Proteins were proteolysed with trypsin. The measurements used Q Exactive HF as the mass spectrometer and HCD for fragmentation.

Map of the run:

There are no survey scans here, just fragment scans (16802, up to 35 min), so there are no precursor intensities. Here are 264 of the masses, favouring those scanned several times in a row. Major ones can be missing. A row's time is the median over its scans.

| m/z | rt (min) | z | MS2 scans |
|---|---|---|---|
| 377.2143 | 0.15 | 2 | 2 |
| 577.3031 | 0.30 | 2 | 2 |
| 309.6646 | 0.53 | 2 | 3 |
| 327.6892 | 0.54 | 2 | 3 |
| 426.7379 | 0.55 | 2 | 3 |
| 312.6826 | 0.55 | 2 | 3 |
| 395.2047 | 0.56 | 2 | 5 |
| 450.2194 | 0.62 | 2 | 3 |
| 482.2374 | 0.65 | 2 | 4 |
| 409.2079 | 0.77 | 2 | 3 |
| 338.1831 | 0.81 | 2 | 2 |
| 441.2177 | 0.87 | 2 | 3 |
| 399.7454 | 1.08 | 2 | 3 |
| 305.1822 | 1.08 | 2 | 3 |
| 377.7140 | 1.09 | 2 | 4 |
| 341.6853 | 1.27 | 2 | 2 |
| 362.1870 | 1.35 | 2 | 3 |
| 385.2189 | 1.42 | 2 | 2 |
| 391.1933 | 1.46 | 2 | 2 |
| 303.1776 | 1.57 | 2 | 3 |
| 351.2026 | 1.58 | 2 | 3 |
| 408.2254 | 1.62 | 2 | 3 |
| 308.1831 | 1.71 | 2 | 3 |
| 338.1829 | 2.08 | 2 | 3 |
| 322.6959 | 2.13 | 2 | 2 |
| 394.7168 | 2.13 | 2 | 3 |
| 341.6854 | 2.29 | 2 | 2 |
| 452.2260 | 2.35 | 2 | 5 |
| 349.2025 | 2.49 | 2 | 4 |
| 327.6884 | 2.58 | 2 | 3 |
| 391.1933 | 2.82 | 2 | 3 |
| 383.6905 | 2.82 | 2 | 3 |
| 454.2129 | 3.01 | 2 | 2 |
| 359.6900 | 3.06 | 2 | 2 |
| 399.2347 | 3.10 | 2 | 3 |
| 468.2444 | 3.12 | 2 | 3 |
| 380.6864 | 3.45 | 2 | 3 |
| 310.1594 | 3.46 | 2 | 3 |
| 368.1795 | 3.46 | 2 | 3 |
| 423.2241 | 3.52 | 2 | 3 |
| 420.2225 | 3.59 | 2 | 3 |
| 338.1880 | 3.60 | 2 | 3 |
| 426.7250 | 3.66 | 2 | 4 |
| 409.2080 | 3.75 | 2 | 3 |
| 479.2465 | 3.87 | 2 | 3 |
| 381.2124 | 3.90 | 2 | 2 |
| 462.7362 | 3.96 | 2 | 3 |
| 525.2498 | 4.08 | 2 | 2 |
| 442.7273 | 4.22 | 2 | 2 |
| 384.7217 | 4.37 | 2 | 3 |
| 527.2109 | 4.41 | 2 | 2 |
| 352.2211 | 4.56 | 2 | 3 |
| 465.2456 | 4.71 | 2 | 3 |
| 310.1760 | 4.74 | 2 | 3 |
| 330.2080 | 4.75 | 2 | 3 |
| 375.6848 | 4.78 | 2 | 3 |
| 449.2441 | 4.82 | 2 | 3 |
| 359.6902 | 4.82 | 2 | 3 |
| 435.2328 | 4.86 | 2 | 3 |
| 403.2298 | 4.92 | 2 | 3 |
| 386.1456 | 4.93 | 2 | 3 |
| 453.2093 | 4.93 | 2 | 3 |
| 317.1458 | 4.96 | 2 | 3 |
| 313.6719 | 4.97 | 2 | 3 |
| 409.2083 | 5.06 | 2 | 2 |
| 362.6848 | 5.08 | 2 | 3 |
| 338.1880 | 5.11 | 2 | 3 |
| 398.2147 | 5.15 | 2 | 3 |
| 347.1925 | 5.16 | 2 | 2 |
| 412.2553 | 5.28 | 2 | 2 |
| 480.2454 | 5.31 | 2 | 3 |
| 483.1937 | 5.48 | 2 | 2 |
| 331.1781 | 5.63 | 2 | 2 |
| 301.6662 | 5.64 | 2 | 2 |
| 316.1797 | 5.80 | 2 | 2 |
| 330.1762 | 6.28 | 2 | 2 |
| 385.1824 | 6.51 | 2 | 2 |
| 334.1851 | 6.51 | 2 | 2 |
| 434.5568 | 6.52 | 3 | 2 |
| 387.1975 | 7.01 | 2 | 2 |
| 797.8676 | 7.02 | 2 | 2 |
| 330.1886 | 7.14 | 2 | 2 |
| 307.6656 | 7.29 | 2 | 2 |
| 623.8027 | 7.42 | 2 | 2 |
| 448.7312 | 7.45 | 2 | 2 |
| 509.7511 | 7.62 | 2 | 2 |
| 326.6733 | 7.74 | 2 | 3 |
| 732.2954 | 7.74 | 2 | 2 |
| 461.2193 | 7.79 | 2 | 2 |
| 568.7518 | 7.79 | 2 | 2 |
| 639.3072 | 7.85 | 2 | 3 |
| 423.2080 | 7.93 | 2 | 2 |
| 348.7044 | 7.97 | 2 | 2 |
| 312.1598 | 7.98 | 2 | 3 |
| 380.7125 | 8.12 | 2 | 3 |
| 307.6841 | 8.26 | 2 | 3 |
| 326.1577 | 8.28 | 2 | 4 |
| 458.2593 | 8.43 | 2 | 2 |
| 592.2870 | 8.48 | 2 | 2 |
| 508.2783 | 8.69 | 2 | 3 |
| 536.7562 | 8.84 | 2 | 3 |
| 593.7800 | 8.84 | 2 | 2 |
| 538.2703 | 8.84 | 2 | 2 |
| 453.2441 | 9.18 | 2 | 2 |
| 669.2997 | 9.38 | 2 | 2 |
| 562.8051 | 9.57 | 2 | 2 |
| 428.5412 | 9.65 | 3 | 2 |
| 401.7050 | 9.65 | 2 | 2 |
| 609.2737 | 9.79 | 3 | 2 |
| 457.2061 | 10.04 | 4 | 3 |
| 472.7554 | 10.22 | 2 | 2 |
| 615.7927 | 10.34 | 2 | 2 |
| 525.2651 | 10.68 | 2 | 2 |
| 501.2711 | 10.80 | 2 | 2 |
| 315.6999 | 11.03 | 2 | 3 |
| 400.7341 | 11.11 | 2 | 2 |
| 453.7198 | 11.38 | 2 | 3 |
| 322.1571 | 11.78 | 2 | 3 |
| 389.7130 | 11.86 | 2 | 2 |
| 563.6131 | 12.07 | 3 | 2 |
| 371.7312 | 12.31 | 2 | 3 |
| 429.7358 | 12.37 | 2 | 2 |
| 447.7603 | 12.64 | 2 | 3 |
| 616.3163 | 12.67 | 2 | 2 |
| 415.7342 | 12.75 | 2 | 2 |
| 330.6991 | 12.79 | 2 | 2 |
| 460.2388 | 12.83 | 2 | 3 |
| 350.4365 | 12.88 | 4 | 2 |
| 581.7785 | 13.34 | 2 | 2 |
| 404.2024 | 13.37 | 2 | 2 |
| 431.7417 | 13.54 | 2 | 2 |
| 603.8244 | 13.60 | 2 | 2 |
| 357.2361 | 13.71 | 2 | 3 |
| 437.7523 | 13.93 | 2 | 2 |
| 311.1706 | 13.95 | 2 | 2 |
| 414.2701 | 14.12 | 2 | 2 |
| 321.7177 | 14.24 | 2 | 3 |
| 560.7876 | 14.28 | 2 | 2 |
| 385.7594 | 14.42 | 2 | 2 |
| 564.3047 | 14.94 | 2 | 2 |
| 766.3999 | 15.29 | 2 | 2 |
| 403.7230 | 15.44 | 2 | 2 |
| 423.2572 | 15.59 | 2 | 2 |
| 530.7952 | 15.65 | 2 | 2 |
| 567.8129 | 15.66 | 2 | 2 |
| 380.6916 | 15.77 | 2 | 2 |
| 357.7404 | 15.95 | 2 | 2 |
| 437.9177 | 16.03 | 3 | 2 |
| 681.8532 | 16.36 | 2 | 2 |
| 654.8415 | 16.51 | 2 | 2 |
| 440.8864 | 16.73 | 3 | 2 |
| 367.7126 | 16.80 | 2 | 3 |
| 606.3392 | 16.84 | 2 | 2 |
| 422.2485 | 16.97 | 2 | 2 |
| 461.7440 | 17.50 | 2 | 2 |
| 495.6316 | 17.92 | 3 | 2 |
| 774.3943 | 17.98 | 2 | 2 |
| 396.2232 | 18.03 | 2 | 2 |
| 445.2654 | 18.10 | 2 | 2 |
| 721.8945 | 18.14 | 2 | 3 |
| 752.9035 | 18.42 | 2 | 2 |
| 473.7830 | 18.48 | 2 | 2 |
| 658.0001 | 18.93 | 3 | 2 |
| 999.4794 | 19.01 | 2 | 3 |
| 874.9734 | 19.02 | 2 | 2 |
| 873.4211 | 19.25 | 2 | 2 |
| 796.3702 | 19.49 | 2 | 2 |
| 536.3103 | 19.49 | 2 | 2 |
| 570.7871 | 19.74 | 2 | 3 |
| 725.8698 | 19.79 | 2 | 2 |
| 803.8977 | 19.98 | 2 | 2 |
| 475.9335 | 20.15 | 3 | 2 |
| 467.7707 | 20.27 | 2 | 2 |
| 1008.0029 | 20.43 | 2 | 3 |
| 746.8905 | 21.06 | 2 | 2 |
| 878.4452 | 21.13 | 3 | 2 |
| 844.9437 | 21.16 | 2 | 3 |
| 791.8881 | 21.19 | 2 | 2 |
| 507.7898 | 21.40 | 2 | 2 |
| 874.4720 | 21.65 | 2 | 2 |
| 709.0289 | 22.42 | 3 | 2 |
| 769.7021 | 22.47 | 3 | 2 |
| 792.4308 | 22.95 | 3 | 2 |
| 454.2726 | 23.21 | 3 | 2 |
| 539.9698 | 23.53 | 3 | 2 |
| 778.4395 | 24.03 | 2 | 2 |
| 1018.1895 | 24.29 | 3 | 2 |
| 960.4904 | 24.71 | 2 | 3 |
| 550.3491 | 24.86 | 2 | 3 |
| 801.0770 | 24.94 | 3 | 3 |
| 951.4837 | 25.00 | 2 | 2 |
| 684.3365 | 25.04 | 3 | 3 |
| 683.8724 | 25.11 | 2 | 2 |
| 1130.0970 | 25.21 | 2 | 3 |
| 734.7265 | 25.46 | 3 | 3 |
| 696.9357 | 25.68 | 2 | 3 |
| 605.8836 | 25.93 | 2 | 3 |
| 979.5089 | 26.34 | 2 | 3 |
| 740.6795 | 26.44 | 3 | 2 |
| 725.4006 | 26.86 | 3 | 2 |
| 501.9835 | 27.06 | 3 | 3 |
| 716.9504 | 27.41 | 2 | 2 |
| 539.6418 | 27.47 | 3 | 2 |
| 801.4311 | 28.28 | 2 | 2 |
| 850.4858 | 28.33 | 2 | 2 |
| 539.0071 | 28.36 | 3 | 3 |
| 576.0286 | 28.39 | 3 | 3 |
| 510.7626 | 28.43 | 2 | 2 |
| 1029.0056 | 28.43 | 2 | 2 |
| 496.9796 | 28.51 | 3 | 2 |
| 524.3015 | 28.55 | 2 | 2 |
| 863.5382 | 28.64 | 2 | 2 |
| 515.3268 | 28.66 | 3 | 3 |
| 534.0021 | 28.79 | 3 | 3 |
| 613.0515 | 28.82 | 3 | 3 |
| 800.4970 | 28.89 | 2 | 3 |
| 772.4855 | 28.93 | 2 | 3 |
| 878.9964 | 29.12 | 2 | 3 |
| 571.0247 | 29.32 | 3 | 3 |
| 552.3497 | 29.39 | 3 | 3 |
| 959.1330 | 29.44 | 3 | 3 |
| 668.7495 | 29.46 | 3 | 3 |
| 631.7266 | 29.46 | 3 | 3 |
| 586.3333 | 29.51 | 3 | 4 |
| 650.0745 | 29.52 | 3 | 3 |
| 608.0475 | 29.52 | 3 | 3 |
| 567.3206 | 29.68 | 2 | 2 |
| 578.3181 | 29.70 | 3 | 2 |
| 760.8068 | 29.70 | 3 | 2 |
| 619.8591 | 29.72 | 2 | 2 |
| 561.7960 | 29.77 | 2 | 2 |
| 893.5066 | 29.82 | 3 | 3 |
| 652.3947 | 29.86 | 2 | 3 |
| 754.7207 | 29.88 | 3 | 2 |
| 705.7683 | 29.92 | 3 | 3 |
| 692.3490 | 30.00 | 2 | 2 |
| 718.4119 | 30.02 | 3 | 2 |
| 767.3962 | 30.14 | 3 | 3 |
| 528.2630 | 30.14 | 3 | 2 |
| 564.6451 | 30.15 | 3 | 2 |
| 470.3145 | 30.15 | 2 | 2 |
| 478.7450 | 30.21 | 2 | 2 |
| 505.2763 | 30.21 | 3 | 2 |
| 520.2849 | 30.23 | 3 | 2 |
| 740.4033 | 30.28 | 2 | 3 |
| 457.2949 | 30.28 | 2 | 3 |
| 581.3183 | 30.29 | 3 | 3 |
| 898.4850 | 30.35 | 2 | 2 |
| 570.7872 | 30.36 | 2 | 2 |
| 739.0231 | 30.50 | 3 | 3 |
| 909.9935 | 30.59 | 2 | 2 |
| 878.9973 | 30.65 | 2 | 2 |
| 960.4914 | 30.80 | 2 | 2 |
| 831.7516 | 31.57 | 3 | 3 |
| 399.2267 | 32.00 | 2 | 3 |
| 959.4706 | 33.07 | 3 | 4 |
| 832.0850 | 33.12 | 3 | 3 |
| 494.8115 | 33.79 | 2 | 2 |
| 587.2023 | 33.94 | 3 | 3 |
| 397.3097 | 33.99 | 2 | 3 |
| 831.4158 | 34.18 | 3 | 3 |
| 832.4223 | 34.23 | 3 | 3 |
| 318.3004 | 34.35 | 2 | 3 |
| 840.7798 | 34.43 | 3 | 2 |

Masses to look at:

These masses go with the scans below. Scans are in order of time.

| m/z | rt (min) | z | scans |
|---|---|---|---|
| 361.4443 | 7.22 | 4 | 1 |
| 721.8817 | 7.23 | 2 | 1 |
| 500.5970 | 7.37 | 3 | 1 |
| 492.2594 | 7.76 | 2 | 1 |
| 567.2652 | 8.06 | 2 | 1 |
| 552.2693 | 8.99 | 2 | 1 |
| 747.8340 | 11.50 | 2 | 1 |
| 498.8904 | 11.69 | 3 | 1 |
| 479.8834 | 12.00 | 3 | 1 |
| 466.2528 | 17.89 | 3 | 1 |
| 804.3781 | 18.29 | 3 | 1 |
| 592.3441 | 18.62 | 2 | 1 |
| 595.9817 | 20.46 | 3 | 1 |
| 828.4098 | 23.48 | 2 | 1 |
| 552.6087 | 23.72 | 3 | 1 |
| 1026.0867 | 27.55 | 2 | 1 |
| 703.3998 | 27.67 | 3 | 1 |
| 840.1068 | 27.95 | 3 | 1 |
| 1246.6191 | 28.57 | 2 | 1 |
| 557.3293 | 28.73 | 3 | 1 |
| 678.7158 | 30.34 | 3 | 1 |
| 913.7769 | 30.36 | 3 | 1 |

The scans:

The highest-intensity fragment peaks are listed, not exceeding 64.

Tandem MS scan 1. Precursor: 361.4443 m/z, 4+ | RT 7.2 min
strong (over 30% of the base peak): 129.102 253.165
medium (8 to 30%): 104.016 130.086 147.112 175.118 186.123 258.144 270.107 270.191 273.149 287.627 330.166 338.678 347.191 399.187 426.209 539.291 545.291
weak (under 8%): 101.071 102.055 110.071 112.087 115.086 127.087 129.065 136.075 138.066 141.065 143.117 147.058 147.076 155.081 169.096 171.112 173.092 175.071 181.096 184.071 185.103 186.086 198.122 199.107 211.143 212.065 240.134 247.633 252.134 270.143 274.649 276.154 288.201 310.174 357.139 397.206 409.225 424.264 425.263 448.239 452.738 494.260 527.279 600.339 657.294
Proposed peptide: IRPGDSSGKPTAEK [confident]
Interpreted peaks:
102.055 immonium E
112.087 immonium R-NH3
127.087 b2-NH3++
129.102 y1-H2O
130.086 y1-NH3
147.112 y1
175.118 b3-H2O++
252.134 internal PTA-H2O
253.165 b2-NH3
258.144 y2-H2O
270.107 internal PGD
270.143 internal PTA
270.191 b2
273.149 y5++
276.154 y2
330.166 y3-NH3
347.191 y3
357.139 internal PGDS
399.187 internal PTAE
409.225 y8++
424.264 b4
426.209 internal RPGD
448.239 y4
452.738 y9++
527.279 y5-H2O
539.291 b5
545.291 y5

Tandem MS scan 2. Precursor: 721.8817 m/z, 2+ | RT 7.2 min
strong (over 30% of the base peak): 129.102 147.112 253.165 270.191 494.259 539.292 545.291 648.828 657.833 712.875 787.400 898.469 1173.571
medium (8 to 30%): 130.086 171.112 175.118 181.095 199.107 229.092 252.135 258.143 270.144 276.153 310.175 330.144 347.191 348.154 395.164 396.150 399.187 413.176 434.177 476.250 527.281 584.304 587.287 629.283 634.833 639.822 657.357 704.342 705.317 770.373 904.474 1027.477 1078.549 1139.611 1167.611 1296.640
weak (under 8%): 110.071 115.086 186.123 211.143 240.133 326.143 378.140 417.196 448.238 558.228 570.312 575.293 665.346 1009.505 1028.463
The same neutral mass as scan 1, in a different charge state and at about the same time. Shared peaks include that scan's b2, b5, y1, y2, y3, y4 and y5.
Proposed peptide: IRPGDSSGKPTAEK [confident]
Interpreted peaks:
129.102 y1-H2O
130.086 y1-NH3
147.112 y1
171.112 internal PT-CO
181.095 internal PT-H2O
186.123 internal GK
199.107 internal PT
252.135 internal PTA-H2O
253.165 b2-NH3
258.143 y2-H2O
270.144 internal PTA
270.191 b2
276.153 y2
347.191 y3
399.187 internal PTAE
448.238 y4
527.281 y5-H2O
539.292 b5
545.291 y5
584.304 b12++
587.287 y12++
639.822 b13-H2O++
648.828 b13++
665.346 y13++
712.875 parent-H2O++
770.373 b8
898.469 b9
904.474 y9
1078.549 b11-H2O
1139.611 a12
1167.611 b12
1173.571 y12
1296.640 b13

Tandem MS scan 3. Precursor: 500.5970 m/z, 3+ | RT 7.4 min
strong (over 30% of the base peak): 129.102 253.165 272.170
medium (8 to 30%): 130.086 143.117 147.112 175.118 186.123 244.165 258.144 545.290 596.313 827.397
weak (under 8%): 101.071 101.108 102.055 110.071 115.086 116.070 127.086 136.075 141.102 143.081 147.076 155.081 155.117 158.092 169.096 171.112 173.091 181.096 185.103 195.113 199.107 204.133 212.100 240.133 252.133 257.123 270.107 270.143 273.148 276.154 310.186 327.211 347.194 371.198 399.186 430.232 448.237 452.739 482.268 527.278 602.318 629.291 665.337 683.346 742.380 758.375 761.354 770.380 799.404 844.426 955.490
Against scan 2, the neutral mass is about 57.02 Da heavier. The peaks in common include that scan's y1, y2, y3, y4, y5 and y13++. Moved by the same mass: that scan's b2 to 327.211, b5 to 596.313, b8 to 827.397, b9 to 955.490.
Proposed peptide: (cam)-IRPGDSSGKPTAEK [probable]
Interpreted peaks:
101.108 immonium K
102.055 immonium E
129.102 y1-H2O
130.086 y1-NH3
143.117 a1
147.112 y1
171.112 b1
252.133 internal PTA-H2O
258.144 y2-H2O
270.107 internal PGD
270.143 internal PTA
273.148 y5++
276.154 y2
310.186 b2-NH3
327.211 b2
347.194 y3
399.186 internal PTAE
430.232 y4-H2O
448.237 y4
452.739 y9++
527.278 y5-H2O
545.290 y5
596.313 b5
665.337 y13++
683.346 b6
742.380 a7
770.380 b7
799.404 a8
827.397 b8
955.490 b9

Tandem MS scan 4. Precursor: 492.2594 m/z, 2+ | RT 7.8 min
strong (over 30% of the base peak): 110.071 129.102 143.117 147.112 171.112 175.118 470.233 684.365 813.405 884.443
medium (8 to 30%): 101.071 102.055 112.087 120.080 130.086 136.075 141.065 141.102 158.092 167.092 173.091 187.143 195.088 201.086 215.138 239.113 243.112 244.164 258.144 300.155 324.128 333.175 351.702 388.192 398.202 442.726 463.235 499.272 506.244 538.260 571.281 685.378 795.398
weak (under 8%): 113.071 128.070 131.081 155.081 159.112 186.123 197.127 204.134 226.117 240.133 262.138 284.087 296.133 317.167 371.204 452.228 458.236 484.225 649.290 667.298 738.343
Proposed peptide: VAELTHGEK [confident]
Interpreted peaks:
102.055 immonium E
110.071 immonium H
129.102 y1-H2O
130.086 y1-NH3
143.117 a2
147.112 y1
167.092 internal HG-CO
171.112 b2
173.091 internal AE-CO
187.143 internal LT-CO
195.088 internal HG
197.127 internal LT-H2O
201.086 internal AE
215.138 internal LT
239.113 internal TH
258.144 y2-H2O
296.133 internal THG
300.155 b3
317.167 b6-H2O++
324.128 internal HGE
333.175 y3
398.202 y7-H2O++
442.726 y8++
452.228 y4-H2O
470.233 y4
571.281 y5
684.365 y6
795.398 y7-H2O
813.405 y7
884.443 y8

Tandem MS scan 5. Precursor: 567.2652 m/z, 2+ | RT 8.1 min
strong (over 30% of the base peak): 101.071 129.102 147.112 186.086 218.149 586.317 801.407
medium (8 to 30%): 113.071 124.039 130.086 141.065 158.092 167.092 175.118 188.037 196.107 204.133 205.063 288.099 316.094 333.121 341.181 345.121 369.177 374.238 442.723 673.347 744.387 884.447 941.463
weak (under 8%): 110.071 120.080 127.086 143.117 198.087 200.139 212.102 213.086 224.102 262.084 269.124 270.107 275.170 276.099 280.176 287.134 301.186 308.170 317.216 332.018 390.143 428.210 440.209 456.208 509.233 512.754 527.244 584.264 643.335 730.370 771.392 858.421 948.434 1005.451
Proposed peptide: (cam)-AGM(ox)GASPDGVAK [likely]
Interpreted peaks:
101.071 a1
129.102 y1-H2O
130.086 y1-NH3
147.112 y1
158.092 a2
186.086 b2
200.139 y2-H2O
205.063 internal GM(ox)
213.086 internal PD
218.149 y2
262.084 internal GM(ox)G
269.124 b3-CH4SO
270.107 internal PDG
276.099 internal M(ox)GA
317.216 y3
333.121 b3
369.177 internal PDGV
374.238 y4
390.143 b4
440.209 internal PDGVA
586.317 y6
673.347 y7
744.387 y8
801.407 y9
884.447 y10-CH4SO
941.463 y11-CH4SO
948.434 y10

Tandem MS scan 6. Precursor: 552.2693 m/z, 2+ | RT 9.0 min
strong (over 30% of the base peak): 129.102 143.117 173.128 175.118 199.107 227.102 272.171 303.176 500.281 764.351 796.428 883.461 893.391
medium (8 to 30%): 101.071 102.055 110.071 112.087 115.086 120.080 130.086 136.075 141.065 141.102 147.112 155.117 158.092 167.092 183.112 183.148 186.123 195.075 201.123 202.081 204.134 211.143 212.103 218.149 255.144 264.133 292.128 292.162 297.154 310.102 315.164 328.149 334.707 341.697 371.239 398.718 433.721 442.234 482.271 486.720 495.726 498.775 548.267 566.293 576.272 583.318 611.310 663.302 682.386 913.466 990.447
Proposed peptide: LPETSSADQR [confident]
Interpreted peaks:
101.071 immonium Q
102.055 immonium E
112.087 immonium R-NH3
158.092 y1-NH3
175.118 y1
183.148 a2
211.143 b2
303.176 y2
328.149 internal PET
486.720 y9-H2O++
495.726 y9++
576.272 y5
663.302 y6
764.351 y7
893.391 y8
990.447 y9

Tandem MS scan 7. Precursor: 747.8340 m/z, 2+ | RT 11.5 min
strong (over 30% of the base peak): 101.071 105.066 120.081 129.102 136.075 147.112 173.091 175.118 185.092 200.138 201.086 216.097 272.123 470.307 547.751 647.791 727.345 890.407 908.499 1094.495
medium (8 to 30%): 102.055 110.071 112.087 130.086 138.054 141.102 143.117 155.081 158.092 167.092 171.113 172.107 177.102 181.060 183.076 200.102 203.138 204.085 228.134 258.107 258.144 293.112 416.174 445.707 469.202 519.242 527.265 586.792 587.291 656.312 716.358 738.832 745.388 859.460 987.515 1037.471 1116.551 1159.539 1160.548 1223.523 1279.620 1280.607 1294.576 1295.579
Proposed peptide: AEAEGFYAEH(cam)SAR [likely]
Interpreted peaks:
102.055 immonium E
110.071 immonium H
112.087 immonium R-NH3
120.081 immonium F
136.075 immonium Y
158.092 y1-NH3
173.091 a2
175.118 y1
183.076 b2-H2O
201.086 b2
258.107 internal AEG
272.123 b3
445.707 y7++
519.242 y8++
527.265 y4
547.751 y9++
647.791 y11++
656.312 y5
727.345 y6
738.832 parent-H2O++
890.407 y7
1037.471 y8
1094.495 y9
1294.576 y11
1295.579 y11 iso1

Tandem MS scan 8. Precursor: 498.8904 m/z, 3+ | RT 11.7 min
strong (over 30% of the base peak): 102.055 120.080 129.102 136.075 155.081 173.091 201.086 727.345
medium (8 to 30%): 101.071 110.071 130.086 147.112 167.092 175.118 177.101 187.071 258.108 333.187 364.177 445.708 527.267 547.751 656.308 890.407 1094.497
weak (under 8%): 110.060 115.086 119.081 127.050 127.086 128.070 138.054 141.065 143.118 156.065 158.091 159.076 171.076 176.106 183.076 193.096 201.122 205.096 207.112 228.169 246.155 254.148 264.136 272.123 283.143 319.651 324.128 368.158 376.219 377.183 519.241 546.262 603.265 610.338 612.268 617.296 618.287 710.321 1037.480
Proposed peptide: AEAEGFYAEH(cam)SAR [probable]
Interpreted peaks:
102.055 immonium E
110.071 immonium H
120.080 immonium F
136.075 immonium Y
141.065 internal SA-H2O
158.091 y1-NH3
159.076 internal SA
173.091 a2
175.118 y1
177.101 internal GF-CO
183.076 b2-H2O
187.071 internal EG
201.086 b2
205.096 internal GF
246.155 y2
258.108 internal AEG
264.136 y4++
272.123 b3
319.651 y5-H2O++
324.128 internal EH(cam)
333.187 y3
364.177 y6++
368.158 internal GFY
445.708 y7++
519.241 y8++
527.267 y4
547.751 y9++
603.265 y10-H2O++
612.268 y10++
656.308 y5
710.321 y6-NH3
727.345 y6
890.407 y7
1037.480 y8
1094.497 y9

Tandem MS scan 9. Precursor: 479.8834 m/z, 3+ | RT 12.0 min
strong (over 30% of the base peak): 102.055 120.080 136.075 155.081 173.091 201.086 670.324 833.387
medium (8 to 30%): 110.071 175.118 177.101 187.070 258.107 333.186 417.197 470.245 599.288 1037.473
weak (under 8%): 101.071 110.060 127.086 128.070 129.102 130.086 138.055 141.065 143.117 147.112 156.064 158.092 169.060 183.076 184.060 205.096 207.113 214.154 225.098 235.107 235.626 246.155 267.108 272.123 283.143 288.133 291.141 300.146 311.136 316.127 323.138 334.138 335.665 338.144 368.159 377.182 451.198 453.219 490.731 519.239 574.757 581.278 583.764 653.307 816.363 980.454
Against scan 8, this peptide measures about 57.02 Da lighter. Recurring here: that scan's b2, b3, y1, y2 and y3. Shifted by that mass, divided by the ion's charge: scan 8's y4 to 470.245, y4++ to 235.626, y5 to 599.288, y6 to 670.324, y6++ to 335.665.
Proposed peptide: AEAEGFYAEHSAR [confident]
Interpreted peaks:
102.055 immonium E
110.071 immonium H
120.080 immonium F
136.075 immonium Y
158.092 y1-NH3
169.060 internal EG-H2O
173.091 a2
175.118 y1
177.101 internal GF-CO
183.076 b2-H2O
187.070 internal EG
201.086 b2
205.096 internal GF
207.113 internal YA-CO
225.098 internal HS
235.107 internal YA
235.626 y4++
246.155 y2
258.107 internal AEG
267.108 internal EH
272.123 b3
283.143 internal FY-CO
291.141 y5-H2O++
300.146 y5++
311.136 internal FY
316.127 internal EGF-H2O
333.186 y3
334.138 internal EGF
335.665 y6++
338.144 internal AEH
368.159 internal GFY
417.197 y7++
453.219 y4-NH3
470.245 y4
490.731 y8++
519.239 y9++
574.757 y10-H2O++
581.278 y5-H2O
583.764 y10++
599.288 y5
670.324 y6
816.363 y7-NH3
833.387 y7
980.454 y8
1037.473 y9

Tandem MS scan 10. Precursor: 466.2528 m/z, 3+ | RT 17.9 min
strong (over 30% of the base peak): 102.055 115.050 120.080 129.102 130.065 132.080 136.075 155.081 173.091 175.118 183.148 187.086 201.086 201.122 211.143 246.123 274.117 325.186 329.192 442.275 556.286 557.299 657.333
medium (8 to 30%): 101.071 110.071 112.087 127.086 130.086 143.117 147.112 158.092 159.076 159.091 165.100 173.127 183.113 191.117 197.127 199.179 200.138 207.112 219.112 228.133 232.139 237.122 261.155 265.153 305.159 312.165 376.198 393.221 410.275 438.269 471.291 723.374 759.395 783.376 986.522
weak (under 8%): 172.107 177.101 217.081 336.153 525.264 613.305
Proposed peptide: AEPLNITTDLPGR [confident]
Interpreted peaks:
102.055 immonium E
112.087 immonium R-NH3
158.092 y1-NH3
165.100 y3++
173.091 a2
175.118 y1
201.086 b2
232.139 y2
312.165 y3-NH3
325.186 internal PLN
329.192 y3
438.269 internal PLNI
442.275 y4
525.264 b5
557.299 y5
759.395 y7
986.522 y9

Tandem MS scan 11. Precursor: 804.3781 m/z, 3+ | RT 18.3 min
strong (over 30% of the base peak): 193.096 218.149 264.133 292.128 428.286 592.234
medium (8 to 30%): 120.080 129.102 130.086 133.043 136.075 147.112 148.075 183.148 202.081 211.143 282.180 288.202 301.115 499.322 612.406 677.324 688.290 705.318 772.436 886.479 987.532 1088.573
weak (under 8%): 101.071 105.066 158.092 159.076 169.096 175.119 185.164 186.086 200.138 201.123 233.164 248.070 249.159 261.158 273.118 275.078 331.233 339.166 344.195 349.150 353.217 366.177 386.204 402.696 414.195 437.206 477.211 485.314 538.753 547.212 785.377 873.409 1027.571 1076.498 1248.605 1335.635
Proposed peptide: (cam)-YAGQDIVSNASC(cam)TTNC(cam)LAPLAK [likely]
Interpreted peaks:
101.071 immonium Q
129.102 y1-H2O
130.086 y1-NH3
133.043 immonium C(cam)
136.075 immonium Y
147.112 y1
158.092 internal GQ-CO
159.076 internal AS
169.096 internal AP
183.148 internal PL-CO
186.086 internal GQ
193.096 a1
200.138 y2-H2O
201.123 y2-NH3
202.081 internal SN
211.143 internal PL
218.149 y2
248.070 internal SC(cam)
264.133 a2
273.118 internal SNA
275.078 internal NC(cam)
282.180 internal LAP
292.128 b2
301.115 internal GQD
331.233 y3
349.150 b3
353.217 internal APLA
414.195 internal GQDI
428.286 y4
477.211 b4
499.322 y5
592.234 b5
612.406 y6
677.324 a6
688.290 b6-NH3
705.318 b6
772.436 y7
873.409 b8-H2O
886.479 y8
987.532 y9
1076.498 b10
1088.573 y10
1248.605 y11
1335.635 y12

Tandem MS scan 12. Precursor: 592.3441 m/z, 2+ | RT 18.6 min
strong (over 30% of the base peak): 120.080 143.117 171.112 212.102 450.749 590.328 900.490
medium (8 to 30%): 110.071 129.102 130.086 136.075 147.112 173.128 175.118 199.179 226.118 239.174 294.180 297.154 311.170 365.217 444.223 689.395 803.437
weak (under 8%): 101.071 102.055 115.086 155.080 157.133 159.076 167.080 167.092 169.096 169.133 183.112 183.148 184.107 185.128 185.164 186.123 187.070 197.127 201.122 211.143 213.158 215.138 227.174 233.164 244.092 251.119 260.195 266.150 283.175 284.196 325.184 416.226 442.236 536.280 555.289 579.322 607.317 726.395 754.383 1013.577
Proposed peptide: VALPNVPQAFK [confident]
Interpreted peaks:
101.071 immonium Q
120.080 immonium F
129.102 y1-H2O
130.086 y1-NH3
143.117 a2
147.112 y1
157.133 internal AL-CO
169.133 internal VP-CO
171.112 b2
183.148 internal LP-CO
184.107 internal PN-CO
185.128 internal AL
197.127 internal VP
211.143 internal LP
212.102 internal PN
226.118 internal PQ
284.196 b3
294.180 y2
297.154 internal PQA
311.170 internal PNV
325.184 internal LPN
365.217 y3
442.236 y8-NH3++
444.223 internal PQAF
450.749 y8++
536.280 internal PNVPQ
590.328 y5
607.317 internal PNVPQA
689.395 y6
803.437 y7
900.490 y8
1013.577 y9

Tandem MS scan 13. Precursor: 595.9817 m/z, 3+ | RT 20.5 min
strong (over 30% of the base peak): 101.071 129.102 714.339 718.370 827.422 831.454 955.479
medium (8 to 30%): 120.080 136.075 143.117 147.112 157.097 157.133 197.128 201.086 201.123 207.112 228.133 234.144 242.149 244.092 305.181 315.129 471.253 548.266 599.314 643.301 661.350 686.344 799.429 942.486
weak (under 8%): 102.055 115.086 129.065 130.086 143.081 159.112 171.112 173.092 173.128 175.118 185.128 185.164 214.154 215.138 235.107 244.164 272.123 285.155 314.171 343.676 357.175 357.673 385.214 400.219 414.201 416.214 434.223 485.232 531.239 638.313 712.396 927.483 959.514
Proposed peptide: DIREEAIQLGLNEASK [confident]
Interpreted peaks:
101.071 immonium Q
102.055 immonium E
129.102 y1-H2O
130.086 y1-NH3
143.117 internal LG-CO
147.112 y1
157.133 internal AI-CO
171.112 internal LG
173.092 internal EA-CO
185.128 internal AI
201.086 internal EA
201.123 a2
214.154 internal IQ-CO
228.133 internal LN
234.144 y2
242.149 internal IQ
244.092 internal NE
285.155 internal GLN
305.181 y3
314.171 internal EAI
315.129 internal NEA
357.175 internal LNE
357.673 b6++
385.214 b3
416.214 y4-H2O
434.223 y4
471.253 y9-H2O++
531.239 y5-NH3
548.266 y5
643.301 b5
661.350 y6
686.344 a6
714.339 b6
718.370 y7
799.429 a7
827.422 b7
831.454 y8
927.483 a8
942.486 y9-NH3
955.479 b8
959.514 y9

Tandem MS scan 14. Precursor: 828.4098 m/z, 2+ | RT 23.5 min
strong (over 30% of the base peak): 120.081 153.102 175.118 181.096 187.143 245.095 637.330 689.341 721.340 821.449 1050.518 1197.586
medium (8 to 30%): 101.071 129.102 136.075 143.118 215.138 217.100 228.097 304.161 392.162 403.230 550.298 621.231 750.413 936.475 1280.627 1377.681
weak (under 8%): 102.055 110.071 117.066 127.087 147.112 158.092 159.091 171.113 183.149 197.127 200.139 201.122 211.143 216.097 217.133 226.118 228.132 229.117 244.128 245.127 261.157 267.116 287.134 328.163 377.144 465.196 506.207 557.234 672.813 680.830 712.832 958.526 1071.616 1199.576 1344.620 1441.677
Proposed peptide: TLPM(ox)FNDALSFVER [confident]
Interpreted peaks:
102.055 immonium E
120.081 immonium F
158.092 y1-NH3
175.118 y1
183.149 internal LP-CO
187.143 a2
197.127 b2-H2O
201.122 internal LS
211.143 internal LP
215.138 b2
217.100 internal PM(ox)-CO
229.117 internal VE
245.095 internal PM(ox)
287.134 y2-NH3
304.161 y2
377.144 internal FND
392.162 internal PM(ox)F
403.230 y3
506.207 internal PM(ox)FN
550.298 y4
621.231 internal PM(ox)FND
637.330 y5
672.813 y11++
689.341 y12-CH4SO++
712.832 y12-NH3++
721.340 y12++
750.413 y6
821.449 y7
936.475 y8
1050.518 y9
1197.586 y10
1280.627 y11-CH4SO
1344.620 y11
1377.681 y12-CH4SO
1441.677 y12

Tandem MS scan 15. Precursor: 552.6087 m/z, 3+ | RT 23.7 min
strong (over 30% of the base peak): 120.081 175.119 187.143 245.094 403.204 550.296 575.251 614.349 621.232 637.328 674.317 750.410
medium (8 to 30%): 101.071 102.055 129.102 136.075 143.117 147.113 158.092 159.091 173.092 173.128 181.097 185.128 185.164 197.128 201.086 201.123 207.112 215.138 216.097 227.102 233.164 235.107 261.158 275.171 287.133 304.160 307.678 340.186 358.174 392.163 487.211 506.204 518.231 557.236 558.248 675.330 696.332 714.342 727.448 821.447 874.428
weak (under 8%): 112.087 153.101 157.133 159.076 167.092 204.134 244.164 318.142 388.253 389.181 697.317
The same neutral mass as scan 14, at another charge and at about the same time. The peaks in common include that scan's b2, y1, y2, y4, y5, y6 and y7.
Proposed peptide: TLPM(ox)FNDALSFVER [confident]
Interpreted peaks:
102.055 immonium E
112.087 immonium R-NH3
120.081 immonium F
158.092 y1-NH3
175.119 y1
187.143 a2
197.128 b2-H2O
215.138 b2
287.133 y2-NH3
304.160 y2
392.163 internal PM(ox)F
506.204 internal PM(ox)FN
550.296 y4
621.232 internal PM(ox)FND
637.328 y5
750.410 y6
821.447 y7
Another precursor seems to contribute: IFSFTALTVVGDGNGR (3+, m/z 551.96): b2 261.158, y4 403.204, y5 518.231, y6 575.251, y7 674.317, y9 874.428

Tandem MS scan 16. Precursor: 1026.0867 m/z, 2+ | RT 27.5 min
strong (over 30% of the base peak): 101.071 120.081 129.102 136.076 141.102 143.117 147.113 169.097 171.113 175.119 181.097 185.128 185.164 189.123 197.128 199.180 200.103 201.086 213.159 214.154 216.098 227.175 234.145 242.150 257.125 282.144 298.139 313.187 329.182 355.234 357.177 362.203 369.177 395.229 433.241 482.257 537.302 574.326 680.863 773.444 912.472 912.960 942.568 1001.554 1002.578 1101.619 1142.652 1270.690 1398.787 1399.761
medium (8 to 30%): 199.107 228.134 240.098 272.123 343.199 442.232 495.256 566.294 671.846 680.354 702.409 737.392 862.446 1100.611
Proposed peptide: QLIQAVQQAEGVVLGAALSR [probable]
Interpreted peaks:
101.071 a1
175.119 y1
214.154 a2
242.150 b2
355.234 b3
537.302 b5-NH3
574.326 y6
942.568 y10
1142.652 y12
1270.690 y13
1398.787 y14

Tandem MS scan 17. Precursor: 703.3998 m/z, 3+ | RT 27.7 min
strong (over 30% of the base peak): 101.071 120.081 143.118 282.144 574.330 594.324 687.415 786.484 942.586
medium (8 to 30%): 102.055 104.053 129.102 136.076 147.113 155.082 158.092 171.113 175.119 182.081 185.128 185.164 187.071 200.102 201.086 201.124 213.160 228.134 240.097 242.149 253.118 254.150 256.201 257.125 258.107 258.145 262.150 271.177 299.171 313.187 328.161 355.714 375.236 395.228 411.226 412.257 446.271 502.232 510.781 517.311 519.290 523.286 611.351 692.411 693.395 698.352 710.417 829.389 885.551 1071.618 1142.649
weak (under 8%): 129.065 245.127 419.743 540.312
Proposed peptide: (cam)-QLIQAVQQAEGVVLGAALSR [possible]
Interpreted peaks:
101.071 immonium Q
102.055 immonium E
129.065 internal GA
143.118 internal AV-CO
158.092 a1
171.113 internal AV
175.119 y1
185.128 internal AL
185.164 internal VL-CO
187.071 internal EG
200.102 internal QA
201.086 internal AE
201.124 internal LS
213.160 internal VL
228.134 internal VQ
240.097 internal AEG-H2O
242.149 internal IQ
245.127 y2-NH3
257.125 internal QQ
258.107 internal AEG
262.150 y2
271.177 a2
282.144 b2-NH3
299.171 b2
313.187 internal IQA
328.161 internal QQA
375.236 y3
395.228 b3-NH3
412.257 b3
446.271 y4
517.311 y5
523.286 b4-NH3
540.312 b4
574.330 y6
594.324 b5-NH3
611.351 b5
687.415 y7
692.411 b6-H2O
693.395 b6-NH3
710.417 b6
786.484 y8
885.551 y9
942.586 y10
1071.618 y11
1142.649 y12

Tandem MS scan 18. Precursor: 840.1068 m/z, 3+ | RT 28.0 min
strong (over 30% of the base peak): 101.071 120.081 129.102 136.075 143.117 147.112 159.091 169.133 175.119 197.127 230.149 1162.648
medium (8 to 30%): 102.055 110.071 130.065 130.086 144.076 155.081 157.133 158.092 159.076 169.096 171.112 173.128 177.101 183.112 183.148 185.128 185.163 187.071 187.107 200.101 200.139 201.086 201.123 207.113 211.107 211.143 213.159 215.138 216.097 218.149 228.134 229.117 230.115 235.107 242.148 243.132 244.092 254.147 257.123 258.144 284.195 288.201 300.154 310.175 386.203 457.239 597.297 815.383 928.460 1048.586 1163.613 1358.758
Proposed peptide: (cam)-SLQASAEALAEEVNGEVVLQLYK [unlikely]
Interpreted peaks:
101.071 immonium Q
102.055 immonium E
129.102 y1-H2O
130.086 y1-NH3
136.075 immonium Y
147.112 y1
230.115 internal ASA
230.149 a2
258.144 b2
310.175 y2
386.203 b3
457.239 b4
597.297 b6-H2O
815.383 b8
928.460 b9
1048.586 y9
1162.648 y10

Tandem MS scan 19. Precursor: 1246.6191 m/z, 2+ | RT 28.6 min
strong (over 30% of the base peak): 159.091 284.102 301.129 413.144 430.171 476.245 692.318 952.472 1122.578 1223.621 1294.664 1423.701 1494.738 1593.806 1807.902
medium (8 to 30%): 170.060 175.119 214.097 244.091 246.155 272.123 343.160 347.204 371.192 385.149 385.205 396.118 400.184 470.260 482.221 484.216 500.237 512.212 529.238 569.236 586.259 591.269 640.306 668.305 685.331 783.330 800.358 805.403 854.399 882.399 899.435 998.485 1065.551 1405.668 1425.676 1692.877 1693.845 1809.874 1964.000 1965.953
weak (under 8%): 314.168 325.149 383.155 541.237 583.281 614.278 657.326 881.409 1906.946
Proposed peptide: WNEVGVDVVAEATGIFLTDETAR [confident]
Interpreted peaks:
159.091 immonium W
175.119 y1
244.091 internal NE
246.155 y2
272.123 internal GVD
284.102 b2-NH3
301.129 b2
314.168 internal VDV
325.149 internal NEV-H2O
343.160 internal NEV
347.204 y3
371.192 internal VGVD
385.205 internal EVGV
400.184 internal NEVG
413.144 b3-NH3
430.171 b3
476.245 y4
512.212 b4-NH3
529.238 b4
569.236 b5-NH3
586.259 b5
591.269 y5
668.305 b6-NH3
685.331 b6
692.318 y6
783.330 b7-NH3
800.358 b7
805.403 y7
881.409 b8-H2O
882.399 b8-NH3
952.472 y8
998.485 b9
1065.551 y9
1122.578 y10
1223.621 y11
1294.664 y12
1423.701 y13
1494.738 y14
1593.806 y15
1692.877 y16
1807.902 y17
1964.000 y19

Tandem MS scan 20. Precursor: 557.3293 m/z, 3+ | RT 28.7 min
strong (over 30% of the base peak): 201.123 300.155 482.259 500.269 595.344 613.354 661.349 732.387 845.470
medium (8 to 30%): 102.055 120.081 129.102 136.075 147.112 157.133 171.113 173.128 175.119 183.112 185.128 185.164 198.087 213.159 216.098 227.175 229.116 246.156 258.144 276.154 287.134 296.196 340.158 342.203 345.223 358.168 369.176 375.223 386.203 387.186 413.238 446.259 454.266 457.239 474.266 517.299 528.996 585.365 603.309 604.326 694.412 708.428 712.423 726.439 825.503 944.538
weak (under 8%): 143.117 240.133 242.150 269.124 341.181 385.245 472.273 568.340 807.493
Proposed peptide: ISLADLIVLAGSAAVEK [confident]
Interpreted peaks:
102.055 immonium E
129.102 y1-H2O
143.117 internal AV-CO
147.112 y1
157.133 internal LA-CO
171.113 internal AV
173.128 a2
183.112 b2-H2O
185.128 internal LA
185.164 internal IV-CO
198.087 internal AGS-H2O
201.123 b2
213.159 internal IV
216.098 internal AGS
227.175 internal LI
229.116 internal DL
242.150 internal LAG
258.144 y2-H2O
276.154 y2
287.134 internal AGSA
296.196 b3-H2O
300.155 internal LAD
342.203 internal DLI
375.223 y3
385.245 b4
387.186 internal SLAD
413.238 internal LADL
446.259 y4
472.273 a5
482.259 b5-H2O
500.269 b5
517.299 y5
595.344 b6-H2O
604.326 y6
613.354 b6
661.349 y7
708.428 b7-H2O
726.439 b7
732.387 y8
807.493 b8-H2O
825.503 b8
845.470 y9
944.538 y10

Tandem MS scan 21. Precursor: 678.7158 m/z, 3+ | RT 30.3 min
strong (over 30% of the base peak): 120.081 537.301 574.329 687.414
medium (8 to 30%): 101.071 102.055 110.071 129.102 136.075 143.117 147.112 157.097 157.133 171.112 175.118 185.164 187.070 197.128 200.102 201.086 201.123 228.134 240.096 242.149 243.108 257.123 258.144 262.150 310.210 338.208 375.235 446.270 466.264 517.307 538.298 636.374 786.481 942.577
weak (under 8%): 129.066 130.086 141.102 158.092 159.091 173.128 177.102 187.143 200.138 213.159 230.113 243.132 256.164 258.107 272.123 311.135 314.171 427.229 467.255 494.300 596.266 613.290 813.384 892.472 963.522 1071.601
Compared with scan 16, this peptide measures about 17.03 Da lighter. The peaks in common include that scan's y1, y6 and y10. Shifted by that mass: that scan's b3 to 338.208.
Proposed peptide: (pyro)-QLIQAVQQAEGVVLGAALSR [confident]
Interpreted peaks:
101.071 immonium Q
102.055 immonium E
129.066 internal GA
129.102 internal GV-CO
143.117 internal AV-CO
157.097 internal GV
158.092 y1-NH3
171.112 internal AV
173.128 internal LS-CO
175.118 y1
185.164 internal VL-CO
187.070 internal EG
197.128 a2
200.102 internal QA
200.138 internal VQ-CO
201.086 internal AE
201.123 internal LS
213.159 internal VL
228.134 internal VQ
240.096 internal AEG-H2O
242.149 internal IQ
256.164 internal GVV
257.123 internal QQ
258.107 internal AEG
262.150 y2
310.210 a3
338.208 b3
375.235 y3
427.229 internal QAVQ
446.270 y4
466.264 b4
517.307 y5
537.301 b5
574.329 y6
636.374 b6
687.414 y7
786.481 y8
942.577 y10
963.522 b9
1071.601 y11

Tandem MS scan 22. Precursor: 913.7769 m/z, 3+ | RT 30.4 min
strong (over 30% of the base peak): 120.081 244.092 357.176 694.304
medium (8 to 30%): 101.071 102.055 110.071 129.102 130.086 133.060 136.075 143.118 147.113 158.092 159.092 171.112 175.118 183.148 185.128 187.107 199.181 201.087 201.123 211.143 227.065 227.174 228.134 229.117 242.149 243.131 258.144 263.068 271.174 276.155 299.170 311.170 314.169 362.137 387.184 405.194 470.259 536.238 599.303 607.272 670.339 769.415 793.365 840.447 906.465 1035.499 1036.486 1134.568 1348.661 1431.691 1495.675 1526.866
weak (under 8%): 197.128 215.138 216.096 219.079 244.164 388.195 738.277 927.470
Proposed peptide: DQILEAVAAM(ox)SVM(ox)DVVELVSAMEEK [confident]
Interpreted peaks:
101.071 immonium Q
102.055 immonium E
129.102 y1-H2O
130.086 y1-NH3
143.118 internal AV-CO
147.113 y1
171.112 internal AV
187.107 internal SV
199.181 internal IL-CO
201.087 internal EA
201.123 internal VE-CO
215.138 internal LE-CO
216.096 a2
219.079 internal AM(ox)
227.065 b2-NH3
227.174 internal IL
229.117 internal VE
242.149 internal QI
243.131 internal LE
244.092 b2
258.144 y2-H2O
263.068 internal M(ox)D
276.155 y2
314.169 internal LEA
357.176 b3
362.137 internal VM(ox)D
387.184 y3-H2O
405.194 y3
470.259 b4
536.238 y4
599.303 b5
607.272 y5
670.339 b6
694.304 y6
769.415 b7
793.365 y7
840.447 b8
906.465 y8
1035.499 y9
1134.568 y10
1348.661 y12
1431.691 y13-CH4SO

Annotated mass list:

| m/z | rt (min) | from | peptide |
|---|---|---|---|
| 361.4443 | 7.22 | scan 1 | IRPGDSSGKPTAEK |
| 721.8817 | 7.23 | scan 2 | IRPGDSSGKPTAEK |
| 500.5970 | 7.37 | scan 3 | (cam)-IRPGDSSGKPTAEK |
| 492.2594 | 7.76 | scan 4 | VAELTHGEK |
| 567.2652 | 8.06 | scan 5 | (cam)-AGM(ox)GASPDGVAK (uncertain) |
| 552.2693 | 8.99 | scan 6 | LPETSSADQR |
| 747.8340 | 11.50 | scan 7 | AEAEGFYAEH(cam)SAR (uncertain) |
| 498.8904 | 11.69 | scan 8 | AEAEGFYAEH(cam)SAR |
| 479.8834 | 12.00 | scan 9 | AEAEGFYAEHSAR |
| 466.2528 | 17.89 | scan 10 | AEPLNITTDLPGR |
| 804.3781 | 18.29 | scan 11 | (cam)-YAGQDIVSNASC(cam)TTNC(cam)LAPLAK (uncertain) |
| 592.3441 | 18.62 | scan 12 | VALPNVPQAFK |
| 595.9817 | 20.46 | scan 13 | DIREEAIQLGLNEASK |
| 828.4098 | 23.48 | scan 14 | TLPM(ox)FNDALSFVER |
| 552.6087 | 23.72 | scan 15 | TLPM(ox)FNDALSFVER |
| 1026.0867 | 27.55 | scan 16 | QLIQAVQQAEGVVLGAALSR |
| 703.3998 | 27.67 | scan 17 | (cam)-QLIQAVQQAEGVVLGAALSR (only a guess) |
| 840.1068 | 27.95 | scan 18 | (cam)-SLQASAEALAEEVNGEVVLQLYK (only a guess) |
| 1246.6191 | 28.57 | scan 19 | WNEVGVDVVAEATGIFLTDETAR |
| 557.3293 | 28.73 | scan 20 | ISLADLIVLAGSAAVEK |
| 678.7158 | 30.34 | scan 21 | (pyro)-QLIQAVQQAEGVVLGAALSR |
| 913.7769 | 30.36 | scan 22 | DQILEAVAAM(ox)SVM(ox)DVVELVSAMEEK |